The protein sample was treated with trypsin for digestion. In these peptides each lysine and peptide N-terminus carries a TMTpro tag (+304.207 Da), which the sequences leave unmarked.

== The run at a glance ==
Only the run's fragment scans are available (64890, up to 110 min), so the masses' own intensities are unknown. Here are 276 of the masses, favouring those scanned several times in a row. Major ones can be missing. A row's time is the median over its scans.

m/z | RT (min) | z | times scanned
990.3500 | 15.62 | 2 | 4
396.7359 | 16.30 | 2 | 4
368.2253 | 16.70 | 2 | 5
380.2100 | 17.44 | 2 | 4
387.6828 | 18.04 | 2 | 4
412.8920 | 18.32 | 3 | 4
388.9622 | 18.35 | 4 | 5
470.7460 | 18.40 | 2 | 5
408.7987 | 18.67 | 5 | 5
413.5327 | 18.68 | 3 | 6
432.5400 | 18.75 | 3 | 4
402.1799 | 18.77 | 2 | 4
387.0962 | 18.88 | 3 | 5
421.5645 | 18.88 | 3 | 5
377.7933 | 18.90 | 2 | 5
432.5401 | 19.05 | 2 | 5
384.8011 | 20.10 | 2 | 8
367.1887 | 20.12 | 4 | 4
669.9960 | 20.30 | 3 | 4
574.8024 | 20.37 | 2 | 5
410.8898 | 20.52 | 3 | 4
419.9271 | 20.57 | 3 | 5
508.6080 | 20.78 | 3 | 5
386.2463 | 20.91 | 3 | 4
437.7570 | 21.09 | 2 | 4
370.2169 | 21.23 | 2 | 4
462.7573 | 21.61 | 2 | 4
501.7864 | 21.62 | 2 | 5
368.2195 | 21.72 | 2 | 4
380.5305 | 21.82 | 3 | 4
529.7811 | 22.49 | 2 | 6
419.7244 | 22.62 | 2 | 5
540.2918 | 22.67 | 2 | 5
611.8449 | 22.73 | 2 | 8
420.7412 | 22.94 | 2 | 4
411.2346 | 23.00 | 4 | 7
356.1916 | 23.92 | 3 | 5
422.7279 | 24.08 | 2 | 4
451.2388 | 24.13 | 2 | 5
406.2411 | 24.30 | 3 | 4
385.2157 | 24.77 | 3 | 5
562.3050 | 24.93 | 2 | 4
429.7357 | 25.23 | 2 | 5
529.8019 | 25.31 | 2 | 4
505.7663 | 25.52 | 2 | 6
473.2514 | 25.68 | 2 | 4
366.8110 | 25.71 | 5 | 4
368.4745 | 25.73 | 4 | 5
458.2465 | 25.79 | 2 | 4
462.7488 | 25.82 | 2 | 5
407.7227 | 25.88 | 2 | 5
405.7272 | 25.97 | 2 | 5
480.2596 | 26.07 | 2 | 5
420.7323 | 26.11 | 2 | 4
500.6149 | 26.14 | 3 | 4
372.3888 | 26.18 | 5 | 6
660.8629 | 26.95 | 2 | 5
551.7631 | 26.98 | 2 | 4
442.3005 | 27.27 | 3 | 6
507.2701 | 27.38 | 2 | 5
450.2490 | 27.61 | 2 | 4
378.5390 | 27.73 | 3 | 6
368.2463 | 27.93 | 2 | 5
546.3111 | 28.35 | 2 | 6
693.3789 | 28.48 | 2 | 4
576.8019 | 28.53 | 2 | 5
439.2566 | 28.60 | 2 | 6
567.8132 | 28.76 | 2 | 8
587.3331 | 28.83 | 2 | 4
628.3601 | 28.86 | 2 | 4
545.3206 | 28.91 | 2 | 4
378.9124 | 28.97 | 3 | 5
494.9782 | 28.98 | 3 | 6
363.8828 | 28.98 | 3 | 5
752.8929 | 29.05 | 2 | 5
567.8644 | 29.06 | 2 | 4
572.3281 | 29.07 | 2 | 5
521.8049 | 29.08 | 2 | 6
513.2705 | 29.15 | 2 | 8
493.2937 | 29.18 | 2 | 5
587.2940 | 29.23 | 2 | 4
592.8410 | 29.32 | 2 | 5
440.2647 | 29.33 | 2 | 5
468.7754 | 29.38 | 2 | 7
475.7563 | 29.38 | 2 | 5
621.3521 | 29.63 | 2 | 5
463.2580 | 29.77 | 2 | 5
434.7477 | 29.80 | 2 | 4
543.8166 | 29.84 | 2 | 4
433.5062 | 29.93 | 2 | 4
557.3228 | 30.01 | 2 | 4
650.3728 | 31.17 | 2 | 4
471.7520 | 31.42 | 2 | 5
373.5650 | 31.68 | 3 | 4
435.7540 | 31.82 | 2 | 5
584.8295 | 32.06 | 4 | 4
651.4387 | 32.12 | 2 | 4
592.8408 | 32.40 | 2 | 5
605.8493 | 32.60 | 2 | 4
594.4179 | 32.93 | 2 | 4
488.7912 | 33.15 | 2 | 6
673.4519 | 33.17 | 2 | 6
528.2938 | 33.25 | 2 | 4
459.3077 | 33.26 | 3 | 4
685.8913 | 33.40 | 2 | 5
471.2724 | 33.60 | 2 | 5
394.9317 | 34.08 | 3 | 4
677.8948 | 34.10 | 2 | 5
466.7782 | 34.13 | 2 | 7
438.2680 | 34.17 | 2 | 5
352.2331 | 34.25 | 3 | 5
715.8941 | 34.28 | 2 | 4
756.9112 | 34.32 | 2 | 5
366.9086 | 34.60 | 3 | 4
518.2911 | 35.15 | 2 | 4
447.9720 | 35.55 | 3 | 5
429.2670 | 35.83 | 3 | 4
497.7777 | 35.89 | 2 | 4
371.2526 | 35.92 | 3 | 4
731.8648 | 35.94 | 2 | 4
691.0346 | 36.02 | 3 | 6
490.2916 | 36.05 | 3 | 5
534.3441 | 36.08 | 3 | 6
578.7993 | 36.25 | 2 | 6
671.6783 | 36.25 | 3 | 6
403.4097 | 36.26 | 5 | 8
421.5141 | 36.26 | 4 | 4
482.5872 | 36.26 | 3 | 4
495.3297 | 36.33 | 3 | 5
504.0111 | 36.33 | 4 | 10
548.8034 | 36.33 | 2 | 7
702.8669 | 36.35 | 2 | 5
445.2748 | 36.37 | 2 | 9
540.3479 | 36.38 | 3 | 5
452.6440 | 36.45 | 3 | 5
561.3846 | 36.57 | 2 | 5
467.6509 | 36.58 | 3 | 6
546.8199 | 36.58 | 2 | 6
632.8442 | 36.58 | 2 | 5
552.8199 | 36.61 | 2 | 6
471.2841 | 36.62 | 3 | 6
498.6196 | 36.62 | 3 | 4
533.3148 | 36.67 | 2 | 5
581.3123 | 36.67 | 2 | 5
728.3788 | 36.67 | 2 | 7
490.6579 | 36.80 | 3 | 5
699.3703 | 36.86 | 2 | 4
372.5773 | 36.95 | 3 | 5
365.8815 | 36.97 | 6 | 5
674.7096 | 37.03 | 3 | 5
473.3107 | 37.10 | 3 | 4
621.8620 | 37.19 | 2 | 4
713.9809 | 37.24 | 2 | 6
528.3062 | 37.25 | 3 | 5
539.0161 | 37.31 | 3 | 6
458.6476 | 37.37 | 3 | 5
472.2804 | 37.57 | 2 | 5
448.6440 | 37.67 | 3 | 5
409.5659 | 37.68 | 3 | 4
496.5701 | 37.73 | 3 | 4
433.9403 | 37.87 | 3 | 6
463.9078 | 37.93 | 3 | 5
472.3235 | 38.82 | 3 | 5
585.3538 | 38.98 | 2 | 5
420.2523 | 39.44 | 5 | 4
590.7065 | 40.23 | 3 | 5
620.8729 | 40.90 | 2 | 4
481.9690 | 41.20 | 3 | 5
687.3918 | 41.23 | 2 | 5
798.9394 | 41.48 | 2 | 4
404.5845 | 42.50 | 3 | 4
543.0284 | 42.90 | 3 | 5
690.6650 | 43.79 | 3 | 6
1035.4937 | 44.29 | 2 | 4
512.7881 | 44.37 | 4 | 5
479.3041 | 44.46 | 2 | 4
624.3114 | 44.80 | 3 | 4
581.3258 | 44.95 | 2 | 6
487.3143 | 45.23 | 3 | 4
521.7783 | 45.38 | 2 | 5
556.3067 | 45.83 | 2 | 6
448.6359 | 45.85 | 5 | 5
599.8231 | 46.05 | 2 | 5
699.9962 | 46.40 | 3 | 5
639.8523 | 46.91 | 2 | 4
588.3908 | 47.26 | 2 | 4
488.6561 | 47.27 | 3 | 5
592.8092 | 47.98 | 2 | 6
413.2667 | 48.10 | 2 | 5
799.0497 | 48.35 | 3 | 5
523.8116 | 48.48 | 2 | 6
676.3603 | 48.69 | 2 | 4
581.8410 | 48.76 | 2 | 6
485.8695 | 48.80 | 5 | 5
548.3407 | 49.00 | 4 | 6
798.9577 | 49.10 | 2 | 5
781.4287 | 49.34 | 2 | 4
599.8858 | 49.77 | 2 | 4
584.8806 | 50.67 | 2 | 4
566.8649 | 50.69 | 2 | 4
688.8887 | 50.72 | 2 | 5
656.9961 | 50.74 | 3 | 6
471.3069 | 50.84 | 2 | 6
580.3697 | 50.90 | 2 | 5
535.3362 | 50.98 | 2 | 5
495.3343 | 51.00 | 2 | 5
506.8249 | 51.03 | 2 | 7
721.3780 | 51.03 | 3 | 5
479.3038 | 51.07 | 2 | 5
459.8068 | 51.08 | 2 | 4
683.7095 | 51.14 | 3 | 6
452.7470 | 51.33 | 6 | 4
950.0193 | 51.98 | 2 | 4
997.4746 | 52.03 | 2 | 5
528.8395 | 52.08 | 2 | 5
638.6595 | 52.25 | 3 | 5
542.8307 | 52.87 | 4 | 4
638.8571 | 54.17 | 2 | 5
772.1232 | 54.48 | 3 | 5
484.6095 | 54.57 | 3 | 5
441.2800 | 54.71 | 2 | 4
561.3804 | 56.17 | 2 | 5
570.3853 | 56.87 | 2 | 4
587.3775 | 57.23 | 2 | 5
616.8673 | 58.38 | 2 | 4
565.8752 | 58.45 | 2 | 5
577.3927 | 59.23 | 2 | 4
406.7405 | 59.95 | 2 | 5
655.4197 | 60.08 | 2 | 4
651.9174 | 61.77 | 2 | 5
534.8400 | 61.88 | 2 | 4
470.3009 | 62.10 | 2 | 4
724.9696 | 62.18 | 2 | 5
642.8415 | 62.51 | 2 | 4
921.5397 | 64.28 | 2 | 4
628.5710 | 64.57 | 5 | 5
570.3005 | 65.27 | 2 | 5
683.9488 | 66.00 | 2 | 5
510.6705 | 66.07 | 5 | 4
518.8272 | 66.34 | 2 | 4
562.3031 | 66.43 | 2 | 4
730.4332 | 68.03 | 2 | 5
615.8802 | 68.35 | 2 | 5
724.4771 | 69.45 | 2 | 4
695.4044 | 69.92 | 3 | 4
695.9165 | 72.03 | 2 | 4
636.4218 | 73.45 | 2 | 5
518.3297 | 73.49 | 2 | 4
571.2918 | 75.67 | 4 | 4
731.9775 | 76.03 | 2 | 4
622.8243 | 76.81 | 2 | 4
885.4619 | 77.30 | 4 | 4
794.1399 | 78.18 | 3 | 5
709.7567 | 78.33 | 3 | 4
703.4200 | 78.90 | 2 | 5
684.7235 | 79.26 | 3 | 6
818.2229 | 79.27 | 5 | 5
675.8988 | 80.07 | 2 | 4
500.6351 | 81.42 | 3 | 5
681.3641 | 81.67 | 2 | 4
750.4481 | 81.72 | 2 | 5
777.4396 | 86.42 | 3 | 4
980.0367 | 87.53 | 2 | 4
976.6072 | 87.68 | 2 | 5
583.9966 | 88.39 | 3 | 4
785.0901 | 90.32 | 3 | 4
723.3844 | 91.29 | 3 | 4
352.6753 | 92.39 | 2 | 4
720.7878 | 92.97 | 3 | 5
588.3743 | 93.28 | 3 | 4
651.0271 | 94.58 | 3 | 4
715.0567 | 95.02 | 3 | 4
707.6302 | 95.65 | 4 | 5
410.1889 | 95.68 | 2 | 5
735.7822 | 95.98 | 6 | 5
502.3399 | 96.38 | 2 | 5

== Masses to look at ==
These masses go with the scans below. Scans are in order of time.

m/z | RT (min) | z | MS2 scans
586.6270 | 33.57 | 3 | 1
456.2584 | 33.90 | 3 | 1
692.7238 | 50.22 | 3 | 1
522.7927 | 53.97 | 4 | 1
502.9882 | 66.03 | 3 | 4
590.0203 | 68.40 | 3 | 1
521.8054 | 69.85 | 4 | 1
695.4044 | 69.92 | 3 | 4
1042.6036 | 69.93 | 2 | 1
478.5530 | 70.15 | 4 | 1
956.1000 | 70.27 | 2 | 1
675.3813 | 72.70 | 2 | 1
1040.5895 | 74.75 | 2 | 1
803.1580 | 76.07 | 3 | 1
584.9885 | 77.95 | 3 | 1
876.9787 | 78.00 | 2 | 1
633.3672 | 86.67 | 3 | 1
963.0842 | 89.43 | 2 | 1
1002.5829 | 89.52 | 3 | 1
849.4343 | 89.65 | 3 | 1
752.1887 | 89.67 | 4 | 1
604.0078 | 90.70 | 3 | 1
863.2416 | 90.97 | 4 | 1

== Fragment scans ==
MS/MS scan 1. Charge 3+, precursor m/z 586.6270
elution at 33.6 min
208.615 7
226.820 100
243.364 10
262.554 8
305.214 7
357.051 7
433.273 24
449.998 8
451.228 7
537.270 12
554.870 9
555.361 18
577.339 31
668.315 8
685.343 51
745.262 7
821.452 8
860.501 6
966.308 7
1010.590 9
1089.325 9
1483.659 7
Peak annotations:
451.23	y(3)
685.34	y(5)
433.27	b(1)
821.45	b(4)
537.27	b(6)++
668.32	y(5)-NH3
305.21	whole tag
Sequence: QPYQHDPHFER
Probability correct: 90%

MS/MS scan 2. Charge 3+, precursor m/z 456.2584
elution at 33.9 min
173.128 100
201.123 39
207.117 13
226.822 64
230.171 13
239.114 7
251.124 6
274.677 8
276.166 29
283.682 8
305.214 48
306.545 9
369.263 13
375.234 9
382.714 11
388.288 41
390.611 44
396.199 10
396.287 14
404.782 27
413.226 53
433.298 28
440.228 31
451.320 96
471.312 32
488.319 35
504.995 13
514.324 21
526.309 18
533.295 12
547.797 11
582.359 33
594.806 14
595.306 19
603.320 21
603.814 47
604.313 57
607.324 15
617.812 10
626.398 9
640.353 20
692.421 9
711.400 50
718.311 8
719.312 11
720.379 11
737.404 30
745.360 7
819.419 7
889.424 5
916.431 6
Peak annotations:
375.23	y(3)
488.32	y(4)
819.42	y(7)
274.68	b(2)++
382.71	b(4)++
440.23	b(5)++
305.21	whole tag
Sequence: SRTDDLTVR
Probability correct: 90%

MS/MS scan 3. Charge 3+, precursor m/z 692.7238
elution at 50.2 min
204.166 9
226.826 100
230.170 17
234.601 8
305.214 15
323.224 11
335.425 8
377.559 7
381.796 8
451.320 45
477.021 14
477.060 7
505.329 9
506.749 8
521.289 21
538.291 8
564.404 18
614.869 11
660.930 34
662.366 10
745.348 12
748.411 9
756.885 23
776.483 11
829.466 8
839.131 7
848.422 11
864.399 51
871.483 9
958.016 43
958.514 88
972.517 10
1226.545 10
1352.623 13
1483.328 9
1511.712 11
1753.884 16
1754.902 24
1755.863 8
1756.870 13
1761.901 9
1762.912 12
Peak annotations:
451.32	y(1)
564.40	y(2)
776.48	y(4)
614.87	y(8)++
662.37	b(3)
538.29	b(7)++
756.89	b(11)++
505.33	a(2)
305.21	whole tag
Sequence: DIEGEARPQPDIK
Probability correct: 99%

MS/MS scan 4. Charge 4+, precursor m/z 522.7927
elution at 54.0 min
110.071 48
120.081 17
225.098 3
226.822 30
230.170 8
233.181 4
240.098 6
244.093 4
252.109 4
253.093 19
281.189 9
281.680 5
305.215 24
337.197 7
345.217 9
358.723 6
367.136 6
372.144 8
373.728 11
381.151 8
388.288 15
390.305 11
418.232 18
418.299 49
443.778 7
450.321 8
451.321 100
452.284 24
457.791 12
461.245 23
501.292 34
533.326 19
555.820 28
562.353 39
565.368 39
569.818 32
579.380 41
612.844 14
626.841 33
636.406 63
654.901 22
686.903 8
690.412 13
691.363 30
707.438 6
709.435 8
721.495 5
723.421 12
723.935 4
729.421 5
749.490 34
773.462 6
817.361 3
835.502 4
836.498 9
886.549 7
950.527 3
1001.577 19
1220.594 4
Peak annotations:
451.32	y(1)
579.38	y(2)
707.44	y(3)
950.53	y(5)
418.30	b(1)
565.37	b(2)
636.41	b(3)
749.49	b(4)
886.55	b(5)
443.78	b(5)++
1001.58	b(6)
501.29	b(6)++
569.82	b(7)++
626.84	b(8)++
418.23	b(8)+++
691.36	b(9)++
461.25	b(9)+++
562.35	y(2)-NH3
281.68	y(2)-NH3++
690.41	y(3)-NH3
390.31	a(1)
721.50	a(4)
225.10	int(HD-CO)
244.09	int(NE)
252.11	int(HN)
253.09	int(HD)
367.14	int(DHN)
381.15	int(HNE)
110.07	Imm-H
120.08	Imm-F
305.22	whole tag
Sequence: LFALHDHNEQQK
Probability correct: 99%

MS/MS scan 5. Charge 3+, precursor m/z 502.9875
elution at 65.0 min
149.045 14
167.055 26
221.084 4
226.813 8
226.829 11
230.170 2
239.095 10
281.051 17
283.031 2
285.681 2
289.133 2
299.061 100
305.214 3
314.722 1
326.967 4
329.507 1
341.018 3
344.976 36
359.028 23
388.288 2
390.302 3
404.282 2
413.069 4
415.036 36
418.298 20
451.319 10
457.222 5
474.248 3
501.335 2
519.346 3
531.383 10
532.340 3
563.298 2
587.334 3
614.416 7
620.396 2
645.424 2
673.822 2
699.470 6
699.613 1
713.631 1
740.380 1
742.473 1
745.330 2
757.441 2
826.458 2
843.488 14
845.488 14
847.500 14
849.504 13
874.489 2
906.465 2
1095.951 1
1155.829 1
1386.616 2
Peak annotations: nothing assigned
Sequence: no peptide assigned

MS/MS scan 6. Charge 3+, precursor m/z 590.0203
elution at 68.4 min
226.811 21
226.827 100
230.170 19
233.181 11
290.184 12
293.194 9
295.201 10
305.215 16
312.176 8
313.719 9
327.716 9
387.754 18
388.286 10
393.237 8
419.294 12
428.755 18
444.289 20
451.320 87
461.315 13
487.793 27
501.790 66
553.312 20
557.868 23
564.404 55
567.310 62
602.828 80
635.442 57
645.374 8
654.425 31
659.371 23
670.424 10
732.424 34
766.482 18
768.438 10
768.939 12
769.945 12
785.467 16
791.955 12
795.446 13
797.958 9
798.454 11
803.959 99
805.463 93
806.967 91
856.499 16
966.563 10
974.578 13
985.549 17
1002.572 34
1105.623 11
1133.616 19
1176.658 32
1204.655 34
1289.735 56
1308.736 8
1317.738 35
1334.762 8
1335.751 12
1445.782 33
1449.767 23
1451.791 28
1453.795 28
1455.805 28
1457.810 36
Peak annotations:
451.32	y(1)
564.40	y(2)
635.44	y(3)
766.48	y(4)
966.56	y(6)
461.32	b(1)
1002.57	b(6)
501.79	b(6)++
1133.62	b(7)
567.31	b(7)++
1204.66	b(8)
602.83	b(8)++
1317.74	b(9)
659.37	b(9)++
1289.74	y(9)-H2O
645.37	y(9)-H2O++
654.43	b(3)-NH3
327.72	b(3)-NH3++
785.47	b(4)-NH3
393.24	b(4)-NH3++
856.50	b(5)-NH3
428.76	b(5)-NH3++
985.55	b(6)-NH3
974.58	a(6)
1105.62	a(7)
1176.66	a(8)
305.22	whole tag
Sequence: RPLMAEMALK
Probability correct: 99%

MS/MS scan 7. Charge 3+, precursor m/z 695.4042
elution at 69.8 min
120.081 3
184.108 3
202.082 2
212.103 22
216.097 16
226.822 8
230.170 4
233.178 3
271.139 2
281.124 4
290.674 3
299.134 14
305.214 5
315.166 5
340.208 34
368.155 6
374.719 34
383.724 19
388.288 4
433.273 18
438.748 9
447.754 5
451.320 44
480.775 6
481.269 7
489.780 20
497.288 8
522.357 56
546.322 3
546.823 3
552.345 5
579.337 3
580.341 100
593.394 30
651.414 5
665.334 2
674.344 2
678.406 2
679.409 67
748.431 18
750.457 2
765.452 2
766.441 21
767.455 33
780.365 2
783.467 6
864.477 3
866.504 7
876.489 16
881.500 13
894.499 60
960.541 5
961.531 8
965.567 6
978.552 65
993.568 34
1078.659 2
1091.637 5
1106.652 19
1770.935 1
Peak annotations:
451.32	y(1)
522.36	y(2)
593.39	y(3)
767.46	y(5)
881.50	y(6)
978.55	y(7)
489.78	y(7)++
1091.64	y(8)
546.32	y(8)++
433.27	b(2)
580.34	b(3)
679.41	b(4)
766.44	b(5)
894.50	b(6)
993.57	b(7)
1106.65	b(8)
864.48	y(6)-NH3
960.54	y(7)-H2O
961.53	y(7)-NH3
480.78	y(7)-H2O++
481.27	y(7)-NH3++
748.43	b(5)-H2O
876.49	b(6)-H2O
552.35	a(3)
651.41	a(4)
866.50	a(6)
965.57	a(7)
1078.66	a(8)
184.11	int(PN-CO)
202.08	int(NS)
212.10	int(PN)
216.10	int(SQ)
281.12	int(PNS-H2O)
299.13	int(PNS)
315.17	int(VSQ)
120.08	Imm-F
305.21	whole tag
546.82	y(8)++ isotope
Sequence: GAFVSQVLPNSSAAK
Probability correct: 99%

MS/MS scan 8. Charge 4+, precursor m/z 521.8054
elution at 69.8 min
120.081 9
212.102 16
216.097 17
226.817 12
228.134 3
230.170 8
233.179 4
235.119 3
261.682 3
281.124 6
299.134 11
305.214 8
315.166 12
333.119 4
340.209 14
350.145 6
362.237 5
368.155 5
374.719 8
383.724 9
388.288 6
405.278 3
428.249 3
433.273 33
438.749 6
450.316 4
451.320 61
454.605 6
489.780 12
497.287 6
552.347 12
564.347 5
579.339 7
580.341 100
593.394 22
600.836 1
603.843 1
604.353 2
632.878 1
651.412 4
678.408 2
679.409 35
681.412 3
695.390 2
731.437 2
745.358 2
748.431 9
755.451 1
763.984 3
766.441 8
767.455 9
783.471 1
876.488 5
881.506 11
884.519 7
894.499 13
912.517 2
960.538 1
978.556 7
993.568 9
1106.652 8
Same neutral mass as scan 7, at another charge and at about the same time. The peaks in common include that scan's b(7), b(8), y(1), y(3), y(5), y(6), y(7) and y(7)++.
Peak annotations:
451.32	y(1)
261.68	y(2)++
593.39	y(3)
767.46	y(5)
881.51	y(6)
978.56	y(7)
489.78	y(7)++
362.24	b(1)
433.27	b(2)
580.34	b(3)
679.41	b(4)
766.44	b(5)
894.50	b(6)
993.57	b(7)
1106.65	b(8)
960.54	y(7)-H2O
748.43	b(5)-H2O
876.49	b(6)-H2O
405.28	a(2)
552.35	a(3)
651.41	a(4)
212.10	int(PN)
216.10	int(SQ)
228.13	int(QV)
281.12	int(PNS-H2O)
299.13	int(PNS)
315.17	int(VSQ)
428.25	int(SQVL)
120.08	Imm-F
305.21	whole tag
Sequence: GAFVSQVLPNSSAAK
Probability correct: 99%

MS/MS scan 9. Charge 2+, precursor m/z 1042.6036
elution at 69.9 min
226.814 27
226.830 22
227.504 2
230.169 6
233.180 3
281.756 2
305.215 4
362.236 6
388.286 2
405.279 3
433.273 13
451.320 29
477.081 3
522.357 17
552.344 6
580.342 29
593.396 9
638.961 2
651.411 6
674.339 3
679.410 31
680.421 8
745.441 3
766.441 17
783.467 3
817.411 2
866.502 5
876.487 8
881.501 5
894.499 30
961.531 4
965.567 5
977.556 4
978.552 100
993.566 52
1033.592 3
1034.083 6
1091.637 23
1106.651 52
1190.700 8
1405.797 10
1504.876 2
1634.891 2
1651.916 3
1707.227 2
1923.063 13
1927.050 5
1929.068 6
Same neutral mass as scan 8, in a different charge state and at about the same time. Recurring here: that scan's b(5), b(6), b(7), b(8), y(1), y(3), y(6) and y(7).
Peak annotations:
451.32	y(1)
522.36	y(2)
593.40	y(3)
680.42	y(4)
881.50	y(6)
978.55	y(7)
1091.64	y(8)
1190.70	y(9)
1405.80	y(11)
1504.88	y(12)
362.24	b(1)
433.27	b(2)
580.34	b(3)
679.41	b(4)
766.44	b(5)
894.50	b(6)
993.57	b(7)
1106.65	b(8)
961.53	y(7)-NH3
876.49	b(6)-H2O
405.28	a(2)
552.34	a(3)
651.41	a(4)
866.50	a(6)
965.57	a(7)
1033.59	parent-H2O++
1034.08	parent-NH3++
305.22	whole tag
Sequence: GAFVSQVLPNSSAAK
Probability correct: 99%

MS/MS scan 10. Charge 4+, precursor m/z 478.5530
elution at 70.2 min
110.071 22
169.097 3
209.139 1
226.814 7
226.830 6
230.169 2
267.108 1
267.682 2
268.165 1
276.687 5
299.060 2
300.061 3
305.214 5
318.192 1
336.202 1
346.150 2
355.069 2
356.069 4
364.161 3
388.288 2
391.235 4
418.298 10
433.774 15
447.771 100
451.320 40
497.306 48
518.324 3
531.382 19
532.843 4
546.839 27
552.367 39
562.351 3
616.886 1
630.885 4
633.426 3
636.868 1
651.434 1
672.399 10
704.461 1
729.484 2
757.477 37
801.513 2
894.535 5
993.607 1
Peak annotations:
451.32	y(1)
552.37	y(2)
276.69	y(2)++
651.43	y(3)
418.30	b(1)
531.38	b(2)
757.48	b(4)
894.54	b(5)
447.77	b(5)++
993.61	b(6)
497.31	b(6)++
546.84	b(7)++
630.89	b(9)++
267.68	y(2)-H2O++
633.43	y(3)-H2O
704.46	y(4)-H2O
801.51	y(5)-H2O
729.48	a(4)
169.10	int(PA)
267.11	int(EH)
268.17	int(VPA)
336.20	int(HVV)
346.15	int(PEH-H2O)
364.16	int(PEH)
110.07	Imm-H
305.21	whole tag
Sequence: ILPEHVVPAVTK
Probability correct: 99%

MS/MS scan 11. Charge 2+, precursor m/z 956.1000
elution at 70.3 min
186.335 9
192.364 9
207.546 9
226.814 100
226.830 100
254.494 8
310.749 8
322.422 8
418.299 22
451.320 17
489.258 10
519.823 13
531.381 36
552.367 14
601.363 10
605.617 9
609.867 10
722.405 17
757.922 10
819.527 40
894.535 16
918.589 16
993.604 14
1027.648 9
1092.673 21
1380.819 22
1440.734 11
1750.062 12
The same neutral mass as scan 10, in a different charge state and at about the same time. The peaks in common include scan 10's b(1), b(2), b(5), b(6), y(1) and y(2).
Peak annotations:
451.32	y(1)
552.37	y(2)
819.53	y(5)
918.59	y(6)
1380.82	y(10)
418.30	b(1)
531.38	b(2)
894.54	b(5)
993.60	b(6)
1092.67	b(7)
Sequence: ILPEHVVPAVTK
Probability correct: 99%

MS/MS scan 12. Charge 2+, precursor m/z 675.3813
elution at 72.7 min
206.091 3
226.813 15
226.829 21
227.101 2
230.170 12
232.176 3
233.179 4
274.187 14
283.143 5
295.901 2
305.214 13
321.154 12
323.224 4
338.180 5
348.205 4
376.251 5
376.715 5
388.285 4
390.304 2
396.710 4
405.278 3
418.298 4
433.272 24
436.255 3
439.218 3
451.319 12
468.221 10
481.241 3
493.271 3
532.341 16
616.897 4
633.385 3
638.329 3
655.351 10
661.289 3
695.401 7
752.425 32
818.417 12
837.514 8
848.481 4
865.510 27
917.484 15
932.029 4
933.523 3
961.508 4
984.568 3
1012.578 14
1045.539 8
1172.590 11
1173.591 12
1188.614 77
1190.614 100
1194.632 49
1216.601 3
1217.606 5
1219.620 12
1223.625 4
Peak annotations:
338.18	y(2)
655.35	y(5)
818.42	y(6)
917.48	y(7)
433.27	b(1)
532.34	b(2)
695.40	b(3)
752.43	b(4)
865.51	b(5)
1012.58	b(6)
321.15	y(2)-NH3
468.22	y(3)-NH3
638.33	y(5)-NH3
848.48	b(5)-NH3
405.28	a(1)
837.51	a(5)
481.24	int(YGLF)
305.21	whole tag
Sequence: QVYGLFYR
Probability correct: 99%

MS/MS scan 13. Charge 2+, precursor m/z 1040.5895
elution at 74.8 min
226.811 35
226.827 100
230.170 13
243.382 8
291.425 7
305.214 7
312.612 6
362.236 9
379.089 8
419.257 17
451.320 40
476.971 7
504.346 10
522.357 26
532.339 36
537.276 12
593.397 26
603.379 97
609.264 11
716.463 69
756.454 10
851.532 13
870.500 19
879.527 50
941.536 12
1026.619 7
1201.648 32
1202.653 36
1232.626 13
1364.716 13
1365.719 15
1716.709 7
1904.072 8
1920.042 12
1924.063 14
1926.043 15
Peak annotations:
451.32	y(1)
522.36	y(2)
593.40	y(3)
756.45	y(4)
870.50	y(5)
941.54	y(6)
1201.65	y(8)
1364.72	y(9)
362.24	b(1)
419.26	b(2)
532.34	b(3)
603.38	b(4)
716.46	b(5)
879.53	b(6)
504.35	a(3)
851.53	a(6)
609.26	int(PYANY)
305.21	whole tag
1202.65	y(8) isotope
1365.72	y(9) isotope
Sequence: GGIAIYPYANYAAK
Probability correct: 99%

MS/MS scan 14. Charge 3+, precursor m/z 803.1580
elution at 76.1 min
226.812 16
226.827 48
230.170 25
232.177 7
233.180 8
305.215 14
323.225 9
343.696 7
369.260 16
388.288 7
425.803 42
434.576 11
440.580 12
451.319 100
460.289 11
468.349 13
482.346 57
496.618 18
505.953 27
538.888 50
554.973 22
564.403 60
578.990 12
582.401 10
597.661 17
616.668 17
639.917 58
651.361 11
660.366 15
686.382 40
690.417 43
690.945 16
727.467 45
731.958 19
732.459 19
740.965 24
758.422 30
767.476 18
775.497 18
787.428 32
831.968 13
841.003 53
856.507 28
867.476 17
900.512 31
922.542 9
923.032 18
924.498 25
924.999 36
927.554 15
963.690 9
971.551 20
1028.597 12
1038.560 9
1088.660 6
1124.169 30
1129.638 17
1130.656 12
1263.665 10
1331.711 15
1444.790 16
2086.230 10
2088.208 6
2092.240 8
Peak annotations:
451.32	y(1)
564.40	y(2)
727.47	y(3)
856.51	y(4)
927.55	y(5)
1028.60	y(6)
1129.64	y(7)
1331.71	y(9)
1444.79	y(10)
369.26	b(1)++
425.80	b(2)++
963.69	b(3)
482.35	b(3)++
538.89	b(4)++
582.40	b(5)++
639.92	b(6)++
740.97	b(8)++
841.00	b(10)++
922.54	b(11)++
731.96	b(8)-H2O++
732.46	b(8)-NH3++
767.48	b(9)-H2O++
305.22	whole tag
Sequence: KLIISDTTAEYLK
Probability correct: 99%

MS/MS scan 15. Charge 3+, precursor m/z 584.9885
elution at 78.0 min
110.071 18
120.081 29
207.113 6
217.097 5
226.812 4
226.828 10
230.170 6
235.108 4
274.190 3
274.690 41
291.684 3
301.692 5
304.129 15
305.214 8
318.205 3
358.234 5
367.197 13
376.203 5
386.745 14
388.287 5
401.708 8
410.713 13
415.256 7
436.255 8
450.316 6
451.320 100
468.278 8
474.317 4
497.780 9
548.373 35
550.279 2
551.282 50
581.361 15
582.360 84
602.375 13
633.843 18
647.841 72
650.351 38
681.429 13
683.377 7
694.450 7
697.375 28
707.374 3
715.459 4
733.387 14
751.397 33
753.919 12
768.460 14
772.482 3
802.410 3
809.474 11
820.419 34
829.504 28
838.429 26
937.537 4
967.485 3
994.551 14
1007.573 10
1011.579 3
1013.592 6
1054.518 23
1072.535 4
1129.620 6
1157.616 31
Peak annotations:
451.32	y(1)
582.36	y(2)
291.68	y(2)++
681.43	y(3)
768.46	y(4)
436.26	b(1)
551.28	b(2)
650.35	b(3)
751.40	b(4)
838.43	b(5)
1072.54	b(7)
733.39	b(4)-H2O
820.42	b(5)-H2O
967.49	b(6)-H2O
1054.52	b(7)-H2O
207.11	int(SF-CO)
217.10	int(SF-H2O)
235.11	int(SF)
120.08	Imm-F
305.21	whole tag
Sequence: MDVTSFSVMK
Probability correct: 99%
Likely also present: YLLDQGYHVIPVSPK/4 at m/z 585.09, with y(2) 548.37, b(2) 581.36, b(3) 694.45, b(4) 809.47, b(5) 937.54, b(6) 994.55, b(7) 1157.62

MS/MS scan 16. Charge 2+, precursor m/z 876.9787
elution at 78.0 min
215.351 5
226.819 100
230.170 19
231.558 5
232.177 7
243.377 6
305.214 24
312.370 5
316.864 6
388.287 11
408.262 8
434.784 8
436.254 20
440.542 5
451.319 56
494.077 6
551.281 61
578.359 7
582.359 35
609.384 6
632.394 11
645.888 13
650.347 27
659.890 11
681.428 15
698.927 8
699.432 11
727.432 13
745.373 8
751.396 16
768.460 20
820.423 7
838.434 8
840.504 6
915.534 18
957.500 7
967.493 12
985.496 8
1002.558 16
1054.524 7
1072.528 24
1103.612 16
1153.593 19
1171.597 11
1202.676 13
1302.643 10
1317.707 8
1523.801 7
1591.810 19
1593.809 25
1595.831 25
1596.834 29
Same neutral mass as scan 15, in a different charge state and at about the same time. The peaks in common include that scan's b(3), b(4), b(5), b(7), y(1), y(2), y(3) and y(4).
Peak annotations:
451.32	y(1)
582.36	y(2)
681.43	y(3)
768.46	y(4)
915.53	y(5)
1002.56	y(6)
1103.61	y(7)
1202.68	y(8)
1317.71	y(9)
436.25	b(1)
551.28	b(2)
650.35	b(3)
751.40	b(4)
838.43	b(5)
985.50	b(6)
1072.53	b(7)
1171.60	b(8)
1302.64	b(9)
820.42	b(5)-H2O
967.49	b(6)-H2O
1054.52	b(7)-H2O
1153.59	b(8)-H2O
408.26	a(1)
957.50	a(6)
305.21	whole tag
Sequence: MDVTSFSVMK
Probability correct: 99%

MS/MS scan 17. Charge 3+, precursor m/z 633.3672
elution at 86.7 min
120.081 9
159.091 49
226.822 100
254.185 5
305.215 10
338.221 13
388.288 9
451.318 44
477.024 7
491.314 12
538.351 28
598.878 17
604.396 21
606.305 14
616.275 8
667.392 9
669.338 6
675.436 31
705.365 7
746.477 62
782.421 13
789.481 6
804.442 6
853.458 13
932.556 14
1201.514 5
Peak annotations:
451.32	y(1)
538.35	y(2)
667.39	y(3)
782.42	y(4)
853.46	y(5)
491.31	b(2)
604.40	b(3)
675.44	b(4)
746.48	b(5)
932.56	b(6)
159.09	Imm-W
305.22	whole tag
Sequence: SVLAAWIADESK
Probability correct: 99%

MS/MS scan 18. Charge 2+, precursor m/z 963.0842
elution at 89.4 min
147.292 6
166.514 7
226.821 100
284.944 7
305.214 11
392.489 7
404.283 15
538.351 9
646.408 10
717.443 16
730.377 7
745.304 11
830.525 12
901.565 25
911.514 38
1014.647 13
Peak annotations:
538.35	y(2)
911.51	y(5)
404.28	b(1)
646.41	b(3)
717.44	b(4)
830.53	b(5)
901.57	b(6)
1014.65	b(7)
305.21	whole tag
Sequence: VELALALPEFSK
Probability correct: 99%

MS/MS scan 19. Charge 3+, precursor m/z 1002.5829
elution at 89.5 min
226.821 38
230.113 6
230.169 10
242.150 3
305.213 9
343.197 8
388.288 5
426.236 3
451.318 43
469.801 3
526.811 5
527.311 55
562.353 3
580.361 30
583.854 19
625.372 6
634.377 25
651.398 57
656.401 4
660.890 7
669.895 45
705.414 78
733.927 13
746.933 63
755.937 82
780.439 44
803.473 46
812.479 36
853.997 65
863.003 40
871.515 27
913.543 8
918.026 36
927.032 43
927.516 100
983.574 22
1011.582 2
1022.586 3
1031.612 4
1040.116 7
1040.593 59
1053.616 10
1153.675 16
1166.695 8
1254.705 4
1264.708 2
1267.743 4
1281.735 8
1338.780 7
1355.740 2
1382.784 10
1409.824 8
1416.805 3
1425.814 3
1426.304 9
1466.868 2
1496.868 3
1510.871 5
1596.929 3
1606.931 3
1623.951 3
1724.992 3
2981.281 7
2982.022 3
Peak annotations:
451.32	y(1)
580.36	y(2)
651.40	y(3)
780.44	y(4)
927.52	y(5)
1040.59	y(6)
1153.68	y(7)
1281.74	y(8)
1382.78	y(9)
469.80	b(3)++
1053.62	b(4)
527.31	b(4)++
1166.70	b(5)
583.85	b(5)++
1267.74	b(6)
634.38	b(6)++
1338.78	b(7)
669.90	b(7)++
1409.82	b(8)
705.41	b(8)++
1510.87	b(9)
755.94	b(9)++
1623.95	b(10)
812.48	b(10)++
1724.99	b(11)
863.00	b(11)++
927.03	b(12)++
983.57	b(13)++
1040.12	b(14)++
562.35	y(2)-H2O
1022.59	y(6)-H2O
1264.71	y(8)-NH3
625.37	b(6)-H2O++
660.89	b(7)-H2O++
746.93	b(9)-H2O++
1606.93	b(10)-NH3
803.47	b(10)-H2O++
854.00	b(11)-H2O++
918.03	b(12)-H2O++
230.11	int(TQ)
242.15	int(QI)
343.20	int(LTQ)
305.21	whole tag
Sequence: SKNDITAATLTQIIFEAEK
Probability correct: 99%

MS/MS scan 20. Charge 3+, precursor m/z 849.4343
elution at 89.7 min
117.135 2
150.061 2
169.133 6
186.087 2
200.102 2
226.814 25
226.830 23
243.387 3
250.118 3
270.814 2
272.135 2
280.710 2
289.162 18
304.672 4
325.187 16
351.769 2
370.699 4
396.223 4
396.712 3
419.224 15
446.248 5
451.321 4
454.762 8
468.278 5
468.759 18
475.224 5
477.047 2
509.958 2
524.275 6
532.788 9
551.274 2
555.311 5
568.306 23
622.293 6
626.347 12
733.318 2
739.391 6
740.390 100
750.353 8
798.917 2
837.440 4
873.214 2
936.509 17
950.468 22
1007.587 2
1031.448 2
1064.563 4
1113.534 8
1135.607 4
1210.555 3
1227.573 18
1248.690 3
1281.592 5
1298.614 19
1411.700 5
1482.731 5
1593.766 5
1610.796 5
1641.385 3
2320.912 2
Peak annotations:
289.16	y(2)
475.22	y(4)
622.29	y(5)
750.35	y(6)
950.47	y(8)
1113.53	y(9)
1227.57	y(10)
1298.61	y(11)
1411.70	y(12)
1482.73	y(13)
1610.80	y(14)
468.28	b(1)
555.31	b(2)
626.35	b(3)
740.39	b(4)
837.44	b(5)
936.51	b(6)
1064.56	b(7)
1135.61	b(8)
1248.69	b(9)
272.14	y(2)-NH3
733.32	y(6)-NH3
1210.56	y(10)-NH3
1281.59	y(11)-NH3
1593.77	y(14)-NH3
186.09	int(AN)
200.10	int(QA)
325.19	int(PVQ)
396.22	int(PVQA)
Sequence: YSANPVQALANYTVQFADNR
Probability correct: 99%

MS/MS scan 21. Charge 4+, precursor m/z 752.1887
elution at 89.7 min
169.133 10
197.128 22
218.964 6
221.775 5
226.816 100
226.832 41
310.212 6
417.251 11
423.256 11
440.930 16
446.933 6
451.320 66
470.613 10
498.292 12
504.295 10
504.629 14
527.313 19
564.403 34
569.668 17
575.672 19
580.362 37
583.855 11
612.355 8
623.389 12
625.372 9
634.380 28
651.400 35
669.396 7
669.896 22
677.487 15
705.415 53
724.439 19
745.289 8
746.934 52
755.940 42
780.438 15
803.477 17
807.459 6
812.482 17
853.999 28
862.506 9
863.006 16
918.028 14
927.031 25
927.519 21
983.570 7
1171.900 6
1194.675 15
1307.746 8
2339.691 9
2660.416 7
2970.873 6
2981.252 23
Same neutral mass as scan 19, at another charge and at about the same time. The peaks in common include scan 19's b(11)++, b(12)++, b(13)++, y(1), y(2), y(3), y(4) and y(5).
Peak annotations:
451.32	y(1)
580.36	y(2)
651.40	y(3)
780.44	y(4)
927.52	y(5)
1307.75	y(18)++
527.31	b(4)++
583.86	b(5)++
634.38	b(6)++
669.90	b(7)++
705.42	b(8)++
755.94	b(9)++
812.48	b(10)++
863.01	b(11)++
927.03	b(12)++
983.57	b(13)++
625.37	b(6)-H2O++
746.93	b(9)-H2O++
803.48	b(10)-H2O++
854.00	b(11)-H2O++
918.03	b(12)-H2O++
Sequence: SKNDITAATLTQIIFEAEK
Probability correct: 99%

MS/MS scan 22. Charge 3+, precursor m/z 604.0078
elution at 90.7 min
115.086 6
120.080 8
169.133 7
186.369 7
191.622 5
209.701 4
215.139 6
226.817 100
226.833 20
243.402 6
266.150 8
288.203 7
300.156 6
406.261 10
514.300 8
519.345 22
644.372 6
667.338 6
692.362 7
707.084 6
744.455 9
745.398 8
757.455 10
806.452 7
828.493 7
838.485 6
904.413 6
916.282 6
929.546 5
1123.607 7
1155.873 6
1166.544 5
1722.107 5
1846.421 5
Peak annotations:
288.20	y(2)
644.37	y(5)
757.46	y(6)
828.49	y(7)
929.55	y(8)
667.34	b(3)
Sequence: M(ox)QSLTTALENLLR
Probability correct: 90%

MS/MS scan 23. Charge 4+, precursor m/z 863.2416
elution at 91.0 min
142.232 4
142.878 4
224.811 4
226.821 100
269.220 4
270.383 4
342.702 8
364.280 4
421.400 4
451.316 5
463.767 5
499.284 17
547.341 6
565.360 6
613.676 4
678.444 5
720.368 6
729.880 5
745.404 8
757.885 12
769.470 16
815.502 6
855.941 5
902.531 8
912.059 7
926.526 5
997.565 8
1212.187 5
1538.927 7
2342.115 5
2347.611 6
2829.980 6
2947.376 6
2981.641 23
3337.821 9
Peak annotations:
451.32	y(1)
565.36	y(2)
678.44	y(3)
815.50	y(4)
902.53	y(5)
769.47	y(12)++
912.06	y(15)++
547.34	b(2)
342.70	b(3)++
926.53	b(5)
463.77	b(5)++
997.57	b(6)
499.28	b(6)++
757.89	b(11)++
720.37	b(10)-H2O++
855.94	b(13)-H2O++
2981.64	b(26)-H2O
Sequence: LEHIEATETEGITALPGAIALLSHLNK
Probability correct: 90%

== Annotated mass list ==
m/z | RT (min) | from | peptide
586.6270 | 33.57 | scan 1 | QPYQHDPHFER
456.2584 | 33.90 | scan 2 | SRTDDLTVR
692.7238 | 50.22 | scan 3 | DIEGEARPQPDIK
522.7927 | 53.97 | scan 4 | LFALHDHNEQQK
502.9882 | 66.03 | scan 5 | no label
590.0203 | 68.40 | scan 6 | RPLMAEMALK
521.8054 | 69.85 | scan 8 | GAFVSQVLPNSSAAK
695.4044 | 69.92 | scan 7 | GAFVSQVLPNSSAAK
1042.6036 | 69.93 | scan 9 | GAFVSQVLPNSSAAK
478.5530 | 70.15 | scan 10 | ILPEHVVPAVTK
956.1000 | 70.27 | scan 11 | ILPEHVVPAVTK
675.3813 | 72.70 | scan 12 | QVYGLFYR
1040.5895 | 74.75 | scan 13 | GGIAIYPYANYAAK
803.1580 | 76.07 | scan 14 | KLIISDTTAEYLK
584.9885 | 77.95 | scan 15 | MDVTSFSVMK
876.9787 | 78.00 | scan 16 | MDVTSFSVMK
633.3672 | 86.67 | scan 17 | SVLAAWIADESK
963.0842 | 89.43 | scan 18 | VELALALPEFSK
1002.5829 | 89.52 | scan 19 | SKNDITAATLTQIIFEAEK
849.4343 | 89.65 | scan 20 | YSANPVQALANYTVQFADNR
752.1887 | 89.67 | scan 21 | SKNDITAATLTQIIFEAEK
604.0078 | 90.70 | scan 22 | M(ox)QSLTTALENLLR
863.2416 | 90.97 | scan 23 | LEHIEATETEGITALPGAIALLSHLNK